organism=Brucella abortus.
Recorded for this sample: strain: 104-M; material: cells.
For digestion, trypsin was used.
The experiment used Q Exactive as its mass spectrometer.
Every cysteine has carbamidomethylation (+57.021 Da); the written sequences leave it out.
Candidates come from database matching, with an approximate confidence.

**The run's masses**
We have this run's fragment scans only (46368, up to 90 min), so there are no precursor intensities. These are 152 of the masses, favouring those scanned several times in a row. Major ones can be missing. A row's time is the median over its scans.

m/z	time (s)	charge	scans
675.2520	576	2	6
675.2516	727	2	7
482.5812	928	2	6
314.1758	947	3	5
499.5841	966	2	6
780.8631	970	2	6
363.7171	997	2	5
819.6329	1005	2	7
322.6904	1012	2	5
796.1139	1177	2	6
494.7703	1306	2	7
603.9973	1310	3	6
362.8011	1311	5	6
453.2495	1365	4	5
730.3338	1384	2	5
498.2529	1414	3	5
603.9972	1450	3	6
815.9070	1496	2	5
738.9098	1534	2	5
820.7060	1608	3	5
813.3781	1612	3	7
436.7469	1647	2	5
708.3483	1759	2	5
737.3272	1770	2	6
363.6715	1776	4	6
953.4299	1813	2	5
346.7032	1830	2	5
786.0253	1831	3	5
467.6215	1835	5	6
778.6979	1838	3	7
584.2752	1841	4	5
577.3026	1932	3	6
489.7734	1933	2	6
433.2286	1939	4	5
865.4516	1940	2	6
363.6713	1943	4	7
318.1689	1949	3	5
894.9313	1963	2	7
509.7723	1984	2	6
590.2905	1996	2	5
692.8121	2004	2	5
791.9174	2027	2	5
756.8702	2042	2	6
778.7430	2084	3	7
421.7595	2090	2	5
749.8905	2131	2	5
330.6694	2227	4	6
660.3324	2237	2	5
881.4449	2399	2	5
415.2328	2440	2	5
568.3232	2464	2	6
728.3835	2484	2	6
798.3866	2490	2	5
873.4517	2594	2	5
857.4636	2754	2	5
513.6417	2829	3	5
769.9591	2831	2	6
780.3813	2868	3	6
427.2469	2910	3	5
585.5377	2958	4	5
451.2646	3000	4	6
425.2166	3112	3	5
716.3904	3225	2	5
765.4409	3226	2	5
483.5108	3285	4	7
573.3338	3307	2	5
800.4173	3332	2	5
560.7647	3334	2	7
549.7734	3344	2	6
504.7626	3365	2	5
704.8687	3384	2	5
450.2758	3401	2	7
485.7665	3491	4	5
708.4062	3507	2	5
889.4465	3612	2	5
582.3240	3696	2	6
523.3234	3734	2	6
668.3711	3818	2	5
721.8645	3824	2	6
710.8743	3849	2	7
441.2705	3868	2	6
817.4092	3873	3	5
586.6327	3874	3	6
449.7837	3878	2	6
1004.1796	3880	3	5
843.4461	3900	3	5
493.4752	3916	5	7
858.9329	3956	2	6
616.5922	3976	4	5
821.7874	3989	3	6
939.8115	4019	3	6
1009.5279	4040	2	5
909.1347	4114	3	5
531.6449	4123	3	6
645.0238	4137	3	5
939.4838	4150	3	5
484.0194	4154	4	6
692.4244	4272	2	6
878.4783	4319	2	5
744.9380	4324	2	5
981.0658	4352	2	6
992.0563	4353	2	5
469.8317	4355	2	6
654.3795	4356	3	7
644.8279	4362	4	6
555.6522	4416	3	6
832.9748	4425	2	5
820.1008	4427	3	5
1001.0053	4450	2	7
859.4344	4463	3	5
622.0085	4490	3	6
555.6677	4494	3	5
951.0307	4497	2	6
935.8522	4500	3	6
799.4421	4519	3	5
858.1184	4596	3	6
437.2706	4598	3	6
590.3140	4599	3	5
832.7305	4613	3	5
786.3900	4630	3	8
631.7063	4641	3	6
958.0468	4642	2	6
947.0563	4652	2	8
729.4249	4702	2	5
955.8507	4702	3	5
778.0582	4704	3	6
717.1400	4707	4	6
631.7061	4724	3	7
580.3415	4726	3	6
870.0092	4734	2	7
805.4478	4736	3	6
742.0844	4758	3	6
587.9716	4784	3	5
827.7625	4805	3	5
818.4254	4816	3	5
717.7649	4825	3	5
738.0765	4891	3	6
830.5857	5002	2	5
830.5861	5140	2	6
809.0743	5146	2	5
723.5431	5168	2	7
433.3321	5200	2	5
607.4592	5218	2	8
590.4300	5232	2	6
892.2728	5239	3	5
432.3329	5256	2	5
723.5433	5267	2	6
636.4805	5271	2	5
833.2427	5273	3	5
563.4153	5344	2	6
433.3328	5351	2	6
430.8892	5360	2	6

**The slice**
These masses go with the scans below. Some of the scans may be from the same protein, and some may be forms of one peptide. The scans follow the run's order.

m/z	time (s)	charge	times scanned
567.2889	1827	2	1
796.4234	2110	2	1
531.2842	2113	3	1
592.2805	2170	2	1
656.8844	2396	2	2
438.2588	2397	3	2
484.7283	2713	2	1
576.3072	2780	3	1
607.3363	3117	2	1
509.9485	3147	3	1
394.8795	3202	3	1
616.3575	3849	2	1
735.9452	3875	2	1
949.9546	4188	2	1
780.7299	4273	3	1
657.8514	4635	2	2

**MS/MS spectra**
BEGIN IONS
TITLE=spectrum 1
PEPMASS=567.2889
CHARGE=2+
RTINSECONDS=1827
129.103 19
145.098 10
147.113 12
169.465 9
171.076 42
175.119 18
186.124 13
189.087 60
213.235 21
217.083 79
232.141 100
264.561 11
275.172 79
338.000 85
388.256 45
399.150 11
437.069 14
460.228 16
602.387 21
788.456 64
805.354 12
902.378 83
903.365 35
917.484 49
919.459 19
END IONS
Peak identities: {"y1": 147.113, "y3": 275.172, "y4": 388.256, "y6": 602.387, "y8": 788.456, "b2": 217.083, "y1-H2O": 129.103, "a2": 189.087}
Candidate peptides:
#1 TDEGETIIGAK - firm, 99%
Protein: LPS export ABC transporter permease LptG (BruAb1_0705, Q57E54)

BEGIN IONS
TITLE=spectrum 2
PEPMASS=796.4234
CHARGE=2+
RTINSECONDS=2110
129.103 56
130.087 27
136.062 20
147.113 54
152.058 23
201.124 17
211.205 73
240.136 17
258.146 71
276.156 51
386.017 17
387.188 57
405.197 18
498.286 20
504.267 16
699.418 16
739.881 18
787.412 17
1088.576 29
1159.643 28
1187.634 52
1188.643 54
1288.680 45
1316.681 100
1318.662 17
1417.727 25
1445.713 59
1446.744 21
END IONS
Peak identities: {"y1": 147.113, "y2": 276.156, "y3": 405.197, "y4": 504.267, "y12^2": 739.881, "b2": 201.124, "b6": 699.418, "b9": 1088.576, "b10": 1187.634, "b11": 1316.681, "b12": 1445.713, "y1-H2O": 129.103, "y1-NH3": 130.087, "y2-H2O": 258.146, "y3-H2O": 387.188, "a10": 1159.643, "a12": 1417.727, "prec-H2O^2": 787.412, "b10+i": 1188.643}
Candidate peptides:
#1 ISTQLRPEYVEEK - firm, 99%
Protein: LPS export ABC transporter permease LptG (BruAb1_0705, Q57E54)

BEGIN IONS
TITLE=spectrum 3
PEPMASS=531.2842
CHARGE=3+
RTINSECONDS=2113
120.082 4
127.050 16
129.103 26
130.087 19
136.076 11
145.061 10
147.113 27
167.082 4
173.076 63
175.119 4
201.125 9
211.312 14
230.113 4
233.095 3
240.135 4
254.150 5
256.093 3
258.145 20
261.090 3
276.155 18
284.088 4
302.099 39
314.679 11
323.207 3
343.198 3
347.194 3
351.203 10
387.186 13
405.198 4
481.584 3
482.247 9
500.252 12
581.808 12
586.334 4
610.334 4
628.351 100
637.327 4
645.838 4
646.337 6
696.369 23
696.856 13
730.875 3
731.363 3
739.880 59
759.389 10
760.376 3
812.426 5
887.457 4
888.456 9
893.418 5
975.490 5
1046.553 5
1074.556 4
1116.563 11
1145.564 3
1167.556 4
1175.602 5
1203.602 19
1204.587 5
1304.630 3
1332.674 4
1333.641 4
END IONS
The same neutral mass as scan 2, at another charge and at about the same time. Shared peaks include that scan's b2, y1, y2, y3 and y12^2.
Peak identities: {"y1": 147.113, "y2": 276.155, "y3": 405.198, "y7": 893.418, "y9^2": 581.808, "y10^2": 645.838, "y11^2": 696.369, "y12^2": 739.880, "b2": 201.125, "y1-H2O": 129.103, "y1-NH3": 130.087, "y2-H2O": 258.145, "y3-H2O": 387.186, "y10-NH3^2": 637.327, "y12-H2O^2": 730.875, "y12-NH3^2": 731.363, "internal TQL": 343.198, "imm Y": 136.076, "y10^2+i": 646.337}
Candidate peptides:
#1 ISTQLRPEYVEEK - firm, 99%
Protein: LPS export ABC transporter permease LptG (BruAb1_0705, Q57E54)

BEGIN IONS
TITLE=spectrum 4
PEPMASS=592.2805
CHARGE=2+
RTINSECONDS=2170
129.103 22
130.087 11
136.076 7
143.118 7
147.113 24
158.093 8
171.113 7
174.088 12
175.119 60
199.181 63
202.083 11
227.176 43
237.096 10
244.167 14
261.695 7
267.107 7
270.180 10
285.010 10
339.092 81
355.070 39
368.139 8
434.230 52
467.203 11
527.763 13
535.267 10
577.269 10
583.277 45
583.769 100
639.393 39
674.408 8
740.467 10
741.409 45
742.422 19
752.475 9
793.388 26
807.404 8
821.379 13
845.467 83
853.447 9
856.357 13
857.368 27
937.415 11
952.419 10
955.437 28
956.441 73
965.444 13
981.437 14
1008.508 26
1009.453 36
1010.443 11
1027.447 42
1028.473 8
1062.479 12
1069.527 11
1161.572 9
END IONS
Peak identities: -
Candidate peptides: no reliable match

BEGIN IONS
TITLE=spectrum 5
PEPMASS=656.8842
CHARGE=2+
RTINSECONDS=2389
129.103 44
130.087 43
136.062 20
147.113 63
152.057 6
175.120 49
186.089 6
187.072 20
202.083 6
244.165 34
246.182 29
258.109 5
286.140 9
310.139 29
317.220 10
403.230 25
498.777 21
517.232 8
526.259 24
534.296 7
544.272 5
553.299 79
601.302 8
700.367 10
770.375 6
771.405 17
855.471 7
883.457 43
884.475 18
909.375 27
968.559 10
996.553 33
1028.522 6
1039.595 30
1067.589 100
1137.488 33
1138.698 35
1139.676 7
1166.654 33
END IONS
Peak identities: {"y1": 147.113, "y2": 246.182, "y3": 317.220, "b2": 202.083, "b7": 770.375, "b8": 883.457, "b9": 996.553, "b9^2": 498.777, "b10": 1067.589, "b10^2": 534.296, "b11": 1166.654, "y1-H2O": 129.103, "y1-NH3": 130.087, "a8": 855.471, "a9": 968.559, "a10": 1039.595}
Candidate peptides:
#1 SNLDRPSILAVK - firm, 99%
Protein: Uncharacterized protein (BruAb1_0692, Q57E67)

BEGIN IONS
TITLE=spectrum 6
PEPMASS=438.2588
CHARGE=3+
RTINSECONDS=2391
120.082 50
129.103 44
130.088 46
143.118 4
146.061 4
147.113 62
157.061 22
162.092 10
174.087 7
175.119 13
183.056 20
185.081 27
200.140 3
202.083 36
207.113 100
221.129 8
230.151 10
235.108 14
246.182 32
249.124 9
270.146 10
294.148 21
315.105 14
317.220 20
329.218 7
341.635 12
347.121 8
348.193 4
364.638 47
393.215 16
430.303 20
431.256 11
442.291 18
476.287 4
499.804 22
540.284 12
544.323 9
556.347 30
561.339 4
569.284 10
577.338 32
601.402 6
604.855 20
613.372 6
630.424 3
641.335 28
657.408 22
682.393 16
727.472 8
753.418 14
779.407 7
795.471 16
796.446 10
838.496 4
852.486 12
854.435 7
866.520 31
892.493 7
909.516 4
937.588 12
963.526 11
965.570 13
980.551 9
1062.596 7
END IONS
Same neutral mass as scan 5, at another charge and at about the same time. Recurring here: that scan's b2, y1, y2 and y3.
Peak identities: {"y1": 147.113, "y2": 246.182, "y3": 317.220, "y4": 430.303, "y6": 630.424, "y7": 727.472, "y8^2": 442.291, "y9^2": 499.804, "y10^2": 556.347, "y11^2": 613.372, "b2": 202.083, "y1-H2O": 129.103, "y1-NH3": 130.088, "y11-NH3^2": 604.855, "a2": 174.087}
Candidate peptides:
#1 SNLDRPSILAVK - firm, 99%
Protein: Uncharacterized protein (BruAb1_0692, Q57E67)

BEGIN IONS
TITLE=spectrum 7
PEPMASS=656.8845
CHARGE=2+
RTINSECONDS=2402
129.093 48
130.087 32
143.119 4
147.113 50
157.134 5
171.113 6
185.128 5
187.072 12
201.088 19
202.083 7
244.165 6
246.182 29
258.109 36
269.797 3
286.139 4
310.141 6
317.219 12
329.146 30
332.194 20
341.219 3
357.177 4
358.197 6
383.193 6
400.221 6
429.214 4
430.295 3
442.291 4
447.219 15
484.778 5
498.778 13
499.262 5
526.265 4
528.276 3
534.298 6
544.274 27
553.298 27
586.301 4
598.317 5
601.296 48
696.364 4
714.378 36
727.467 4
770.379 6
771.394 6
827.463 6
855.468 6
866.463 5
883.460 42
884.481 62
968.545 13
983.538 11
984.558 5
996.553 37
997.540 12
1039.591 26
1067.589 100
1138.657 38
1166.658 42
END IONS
The same neutral mass as scan 6, in a different charge state and at about the same time. The peaks in common include that scan's b2, y1, y2, y3, y7 and y8^2.
Peak identities: {"y1": 147.113, "y2": 246.182, "y3": 317.219, "y7": 727.467, "y8^2": 442.291, "b2": 202.083, "b5": 586.301, "b7": 770.379, "b8": 883.460, "b9": 996.553, "b9^2": 498.778, "b10": 1067.589, "b10^2": 534.298, "b11": 1166.658, "y1-NH3": 130.087, "a8": 855.468, "a10": 1039.591, "a11": 1138.657, "internal NLDR": 499.262}
Candidate peptides:
#1 SNLDRPSILAVK - firm, 99%
Protein: Uncharacterized protein (BruAb1_0692, Q57E67)

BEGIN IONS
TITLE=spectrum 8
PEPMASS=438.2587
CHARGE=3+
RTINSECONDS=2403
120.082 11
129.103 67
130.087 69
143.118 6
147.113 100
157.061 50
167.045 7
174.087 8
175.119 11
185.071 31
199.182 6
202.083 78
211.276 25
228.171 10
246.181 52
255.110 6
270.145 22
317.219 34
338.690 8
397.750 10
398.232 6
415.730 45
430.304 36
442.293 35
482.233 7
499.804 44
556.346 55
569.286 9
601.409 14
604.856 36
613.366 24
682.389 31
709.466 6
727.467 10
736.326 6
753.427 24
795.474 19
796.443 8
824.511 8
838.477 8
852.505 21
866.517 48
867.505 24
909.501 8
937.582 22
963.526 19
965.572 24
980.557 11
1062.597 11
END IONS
The same neutral mass as scan 7, at another charge and at about the same time. Shared peaks include that scan's b2, y1, y2, y3, y7 and y8^2.
Peak identities: {"y1": 147.113, "y2": 246.181, "y3": 317.219, "y4": 430.304, "y7": 727.467, "y8^2": 442.293, "y9^2": 499.804, "y10^2": 556.346, "y11^2": 613.366, "b2": 202.083, "y1-H2O": 129.103, "y1-NH3": 130.087, "y2-H2O": 228.171, "y7-H2O": 709.466, "y11-NH3^2": 604.856, "a2": 174.087}
Candidate peptides:
#1 SNLDRPSILAVK - firm, 99%
Protein: Uncharacterized protein (BruAb1_0692, Q57E67)

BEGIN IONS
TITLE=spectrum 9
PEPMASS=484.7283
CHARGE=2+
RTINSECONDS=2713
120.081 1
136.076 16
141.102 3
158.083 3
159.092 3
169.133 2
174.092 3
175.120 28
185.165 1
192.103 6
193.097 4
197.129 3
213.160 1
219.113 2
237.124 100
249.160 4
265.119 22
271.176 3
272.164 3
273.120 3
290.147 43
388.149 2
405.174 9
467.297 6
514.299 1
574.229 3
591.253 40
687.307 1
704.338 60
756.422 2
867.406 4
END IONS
Peak identities: {"y1": 175.120, "y2": 290.147, "y3": 405.174, "y4": 591.253, "y5": 704.338, "y6": 867.406, "b2": 265.119, "y2-NH3": 273.120, "y3-NH3": 388.149, "y4-NH3": 574.229, "y5-NH3": 687.307, "a2": 237.124, "imm Y": 136.076, "imm W": 159.092}
Candidate peptides:
#1 TYIWDDR - firm, 99%
Protein: Hypothetical cytochrome b561 (BruAb2_0199, Q579P1)

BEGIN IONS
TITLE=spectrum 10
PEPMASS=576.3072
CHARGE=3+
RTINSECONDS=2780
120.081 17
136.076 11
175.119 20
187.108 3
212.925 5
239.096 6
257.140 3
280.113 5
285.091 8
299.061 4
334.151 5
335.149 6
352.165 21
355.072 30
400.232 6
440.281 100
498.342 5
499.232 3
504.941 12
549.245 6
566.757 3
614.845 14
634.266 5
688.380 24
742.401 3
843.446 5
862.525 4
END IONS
Peak identities: {"y1": 175.119, "y4": 498.342, "y7^2": 440.281, "y10^2": 614.845, "y11^2": 688.380, "y12^3": 504.941, "b3": 352.165, "b4": 499.232, "y7-NH3": 862.525, "b3-H2O": 334.151, "a2": 187.108, "imm F": 120.081, "imm Y": 136.076}
Candidate peptides:
#1 DVHFAYDPQRPILR - good, 90%
Protein: ABC transporter, ATP-binding/permease protein (BruAb1_0464, Q57ES5)

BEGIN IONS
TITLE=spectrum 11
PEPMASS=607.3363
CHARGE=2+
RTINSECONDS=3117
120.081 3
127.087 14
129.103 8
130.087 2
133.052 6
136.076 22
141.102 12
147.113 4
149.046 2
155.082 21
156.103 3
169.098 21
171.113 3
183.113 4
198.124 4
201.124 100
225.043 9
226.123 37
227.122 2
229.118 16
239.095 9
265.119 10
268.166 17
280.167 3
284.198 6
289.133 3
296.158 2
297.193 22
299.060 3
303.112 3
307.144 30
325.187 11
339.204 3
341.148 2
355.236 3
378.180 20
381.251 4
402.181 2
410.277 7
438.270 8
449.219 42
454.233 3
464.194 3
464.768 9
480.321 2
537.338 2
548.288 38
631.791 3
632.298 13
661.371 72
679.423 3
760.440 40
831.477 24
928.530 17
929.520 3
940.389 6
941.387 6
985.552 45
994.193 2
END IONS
Peak identities: {"y1": 147.113, "y2": 307.144, "y3": 378.180, "y4": 449.219, "y5": 548.288, "y6": 661.371, "y7": 760.440, "y8": 831.477, "y9": 928.530, "y9^2": 464.768, "y10": 985.552, "b2": 229.118, "b5": 454.233, "y1-H2O": 129.103, "y1-NH3": 130.087, "y2-H2O": 289.133, "a2": 201.124, "internal GP-CO": 127.087, "internal PA-CO": 141.102, "internal GP": 155.082, "internal PA": 169.098, "internal IG": 171.113, "internal IGP": 268.166, "internal AVL": 284.198, "internal AAC": 303.112, "internal GPAV": 325.187, "internal IGPA": 339.204, "internal LVAA": 355.236, "internal PAVL": 381.251, "internal VAAC": 402.181, "internal PAVLV": 480.321}
Candidate peptides:
#1 DIGPAVLVAACK - firm, 99%
Protein: Uncharacterized protein (BruAb1_0692, Q57E67)

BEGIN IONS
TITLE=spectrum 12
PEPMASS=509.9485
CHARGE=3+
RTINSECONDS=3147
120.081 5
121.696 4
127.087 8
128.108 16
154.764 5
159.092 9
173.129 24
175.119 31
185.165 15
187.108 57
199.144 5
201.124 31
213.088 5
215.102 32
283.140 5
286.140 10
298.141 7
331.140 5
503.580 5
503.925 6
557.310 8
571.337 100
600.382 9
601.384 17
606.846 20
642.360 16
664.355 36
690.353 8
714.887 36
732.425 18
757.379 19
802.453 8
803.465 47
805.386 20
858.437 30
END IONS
Peak identities: {"y1": 175.119, "y4": 571.337, "y9^2": 557.310, "y10^2": 606.846, "y11^2": 664.355, "y12^2": 714.887, "b2": 201.124, "b3-H2O": 298.141, "a2": 173.129, "internal VS": 187.108, "internal DP": 213.088, "internal DV": 215.102, "imm W": 159.092}
Candidate peptides:
#1 VTDVSALRDPWLR - firm, 99%
Protein: LPS export ABC transporter permease LptG (BruAb1_0705, Q57E54)

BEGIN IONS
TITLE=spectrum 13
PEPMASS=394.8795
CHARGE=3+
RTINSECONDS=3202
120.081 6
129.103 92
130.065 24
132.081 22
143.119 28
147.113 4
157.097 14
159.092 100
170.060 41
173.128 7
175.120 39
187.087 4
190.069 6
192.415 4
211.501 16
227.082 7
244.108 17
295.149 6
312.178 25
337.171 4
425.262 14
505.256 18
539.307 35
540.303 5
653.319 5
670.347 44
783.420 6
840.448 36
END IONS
Peak identities: {"y1": 175.120, "y2": 312.178, "y3": 425.262, "y4": 539.307, "y5": 670.347, "y6": 783.420, "y7": 840.448, "b2": 157.097, "y2-NH3": 295.149, "y5-NH3": 653.319, "y8-NH3^2": 505.256, "a2": 129.103, "internal WG": 244.108, "imm W": 159.092}
Candidate peptides:
#1 GVWGLMNIHR - firm, 99%
Protein: Hypothetical cytochrome b561 (BruAb2_0199, Q579P1)

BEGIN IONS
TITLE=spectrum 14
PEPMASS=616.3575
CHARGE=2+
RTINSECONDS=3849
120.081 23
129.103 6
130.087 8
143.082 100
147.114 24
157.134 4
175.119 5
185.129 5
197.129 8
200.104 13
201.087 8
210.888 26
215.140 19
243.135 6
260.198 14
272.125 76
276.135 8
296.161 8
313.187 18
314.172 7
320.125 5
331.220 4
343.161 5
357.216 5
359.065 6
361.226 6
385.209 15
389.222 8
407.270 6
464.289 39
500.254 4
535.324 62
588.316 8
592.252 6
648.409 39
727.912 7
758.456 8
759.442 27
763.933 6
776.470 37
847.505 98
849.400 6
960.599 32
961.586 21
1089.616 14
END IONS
Peak identities: {"y1": 147.114, "y2": 260.198, "y3": 407.270, "y4": 464.289, "y5": 535.324, "y6": 648.409, "y7": 776.470, "y8": 847.505, "y9": 960.599, "b2": 143.082, "b3": 272.125, "b4": 385.209, "y1-H2O": 129.103, "y1-NH3": 130.087, "y7-NH3": 759.442, "a4": 357.216, "internal LA-CO": 157.134, "internal LA": 185.129, "internal AQ": 200.104, "internal AE": 201.087, "internal EL-CO": 215.140, "internal EL": 243.135, "internal AGF": 276.135, "internal AEL-H2O": 296.161, "internal LAQ": 313.187, "internal AEL": 314.172, "internal IAGF": 389.222, "imm F": 120.081}
Candidate peptides:
#1 AAELAQIAGFIK - firm, 99%
Protein: ABC transporter, ATP-binding/permease protein (BruAb1_0464, Q57ES5)

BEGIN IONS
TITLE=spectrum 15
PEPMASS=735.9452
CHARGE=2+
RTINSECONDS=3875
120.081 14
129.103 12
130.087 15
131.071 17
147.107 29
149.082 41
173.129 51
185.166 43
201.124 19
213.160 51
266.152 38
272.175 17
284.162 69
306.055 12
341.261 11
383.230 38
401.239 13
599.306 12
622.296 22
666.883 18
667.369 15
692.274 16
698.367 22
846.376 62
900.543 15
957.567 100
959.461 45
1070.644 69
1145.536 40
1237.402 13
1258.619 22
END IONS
Peak identities: {"y8": 900.543, "y9": 957.567, "y10": 1070.644, "b2": 201.124, "b4": 401.239, "y1-H2O": 129.103, "y1-NH3": 130.087, "b3-H2O": 284.162, "b4-H2O": 383.230, "a2": 173.129, "internal VI-CO": 185.166, "internal VI": 213.160}
Candidate peptides:
#1 LSTVIGADEIIVLK - good, 90%
Protein: ABC transporter, ATP-binding/permease protein (BruAb1_0464, Q57ES5)

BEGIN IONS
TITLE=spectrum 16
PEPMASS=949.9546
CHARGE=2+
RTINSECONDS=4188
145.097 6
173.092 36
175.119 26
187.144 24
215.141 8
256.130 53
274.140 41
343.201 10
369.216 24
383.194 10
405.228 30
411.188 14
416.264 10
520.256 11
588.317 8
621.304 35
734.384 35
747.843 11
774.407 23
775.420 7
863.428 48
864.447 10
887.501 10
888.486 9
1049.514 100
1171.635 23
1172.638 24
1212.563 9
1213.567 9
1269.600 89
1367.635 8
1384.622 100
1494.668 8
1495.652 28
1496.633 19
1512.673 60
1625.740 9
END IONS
Peak identities: {"y1": 175.119, "y3": 405.228, "y4": 520.256, "y5": 621.304, "y6": 734.384, "y7": 863.428, "y8": 1049.514, "y9": 1212.563, "y10": 1269.600, "y11": 1384.622, "y12": 1512.673, "y13": 1625.740, "b2": 173.092, "b3": 274.140, "b13": 1494.668, "y12-NH3": 1495.652, "y12-H2O^2": 747.843, "b3-H2O": 256.130, "b4-H2O": 369.216, "a2": 145.097, "internal TL-CO": 187.144, "internal TL": 215.141, "internal TLQ": 343.201, "y9+i": 1213.567}
Candidate peptides:
#1 TATLQDGYWELTDVMR - firm, 99%
Protein: LPS export ABC transporter permease LptG (BruAb1_0705, Q57E54)

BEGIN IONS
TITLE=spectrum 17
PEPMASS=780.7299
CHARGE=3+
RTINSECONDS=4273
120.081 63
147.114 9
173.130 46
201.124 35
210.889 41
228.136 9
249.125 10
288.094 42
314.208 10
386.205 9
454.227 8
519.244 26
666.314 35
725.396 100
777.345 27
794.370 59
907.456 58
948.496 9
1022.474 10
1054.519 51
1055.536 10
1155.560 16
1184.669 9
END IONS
Peak identities: {"y1": 147.114, "y4": 519.244, "y5": 666.314, "y6": 794.370, "y7": 907.456, "y7^2": 454.227, "y8": 1054.519, "y9": 1155.560, "b2": 201.124, "b3": 314.208, "y3-H2O": 386.205, "y6-NH3": 777.345, "a2": 173.130, "internal LN": 228.136, "internal TF": 249.125, "imm F": 120.081}
Candidate peptides:
#1 SILNQGTTLADATFIQFDEQK - good, 90%
Protein: LPS export ABC transporter permease LptG (BruAb1_0705, Q57E54)

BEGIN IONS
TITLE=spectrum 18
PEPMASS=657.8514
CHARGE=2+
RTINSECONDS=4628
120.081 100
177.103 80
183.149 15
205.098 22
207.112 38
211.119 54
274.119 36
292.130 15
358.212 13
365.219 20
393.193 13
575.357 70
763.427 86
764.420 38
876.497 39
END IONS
Peak identities: {"y3": 365.219, "y5": 575.357, "y8": 876.497, "b2": 205.098, "b3": 292.130, "b3-H2O": 274.119, "a2": 177.103, "internal PIF": 358.212, "imm F": 120.081}
Candidate peptides:
#1 GFSFLGMPIFAK - firm, 99%
Protein: Hypothetical cytochrome b561 (BruAb2_0199, Q579P1)

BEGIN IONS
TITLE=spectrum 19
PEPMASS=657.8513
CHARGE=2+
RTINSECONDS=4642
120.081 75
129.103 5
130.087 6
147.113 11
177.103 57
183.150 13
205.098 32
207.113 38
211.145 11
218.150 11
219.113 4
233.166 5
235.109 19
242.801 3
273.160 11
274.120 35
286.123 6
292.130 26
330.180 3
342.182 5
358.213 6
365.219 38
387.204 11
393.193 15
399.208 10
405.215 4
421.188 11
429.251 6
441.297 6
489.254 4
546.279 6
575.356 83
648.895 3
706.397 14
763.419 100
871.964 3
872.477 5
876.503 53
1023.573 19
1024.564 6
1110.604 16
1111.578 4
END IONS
The same precursor as scan 18 and at about the same time. The peaks in common include that scan's b2, b3, y3, y5 and y8.
Peak identities: {"y1": 147.113, "y2": 218.150, "y3": 365.219, "y5": 575.356, "y6": 706.397, "y7": 763.419, "y8": 876.503, "y9": 1023.573, "y10": 1110.604, "b2": 205.098, "b3": 292.130, "y1-H2O": 129.103, "y1-NH3": 130.087, "b3-H2O": 274.120, "b4-H2O": 421.188, "a2": 177.103, "internal PI-CO": 183.150, "internal FS-CO": 207.113, "internal PI": 211.145, "internal FA": 219.113, "internal FS": 235.109, "internal GMP": 286.123, "internal PIF": 358.213, "internal LGMP": 399.208, "internal SFLG": 405.215, "internal PIFA": 429.251, "internal MPIF": 489.254, "imm F": 120.081}
Candidate peptides:
#1 GFSFLGMPIFAK - firm, 99%
Protein: Hypothetical cytochrome b561 (BruAb2_0199, Q579P1)

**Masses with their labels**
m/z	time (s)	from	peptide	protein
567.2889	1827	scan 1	TDEGETIIGAK	LPS export ABC transporter permease LptG (Q57E54)
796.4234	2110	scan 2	ISTQLRPEYVEEK	LPS export ABC transporter permease LptG (Q57E54)
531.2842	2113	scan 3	ISTQLRPEYVEEK	LPS export ABC transporter permease LptG (Q57E54)
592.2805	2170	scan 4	unknown	-
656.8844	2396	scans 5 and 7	SNLDRPSILAVK	Uncharacterized protein (Q57E67)
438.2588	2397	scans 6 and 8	SNLDRPSILAVK	Uncharacterized protein (Q57E67)
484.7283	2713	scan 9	TYIWDDR	Hypothetical cytochrome b561 (Q579P1)
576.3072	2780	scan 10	DVHFAYDPQRPILR	ABC transporter, ATP-binding/permease protein (Q57ES5)
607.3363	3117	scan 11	DIGPAVLVAACK	Uncharacterized protein (Q57E67)
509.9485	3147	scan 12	VTDVSALRDPWLR	LPS export ABC transporter permease LptG (Q57E54)
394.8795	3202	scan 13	GVWGLMNIHR	Hypothetical cytochrome b561 (Q579P1)
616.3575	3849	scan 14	AAELAQIAGFIK	ABC transporter, ATP-binding/permease protein (Q57ES5)
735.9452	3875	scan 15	LSTVIGADEIIVLK	ABC transporter, ATP-binding/permease protein (Q57ES5)
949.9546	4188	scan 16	TATLQDGYWELTDVMR	LPS export ABC transporter permease LptG (Q57E54)
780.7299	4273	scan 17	SILNQGTTLADATFIQFDEQK	LPS export ABC transporter permease LptG (Q57E54)
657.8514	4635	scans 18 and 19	GFSFLGMPIFAK	Hypothetical cytochrome b561 (Q579P1)

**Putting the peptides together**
- Scans 1, 2, 3, 12, 16 and 17: 5 peptides of LPS export ABC transporter permease LptG (BruAb1_0705, Q57E54). These scans cover residues 144-156, 159-190, 200-215 and 230-242 of its 362 residues.
- Scans 5, 6, 7, 8 and 11: 2 peptides of Uncharacterized protein (BruAb1_0692, Q57E67). These scans cover residues 19-30 and 41-52 of its 55 residues.
- Scans 9, 13, 18 and 19: 3 peptides of Hypothetical cytochrome b561 (BruAb2_0199, Q579P1). These scans cover residues 5-11, 70-79 and 119-130 of its 186 residues.
- Scans 10, 14 and 15: 3 peptides of ABC transporter, ATP-binding/permease protein (BruAb1_0464, Q57ES5). These scans cover residues 367-380, 472-483 and 558-571 of its 628 residues.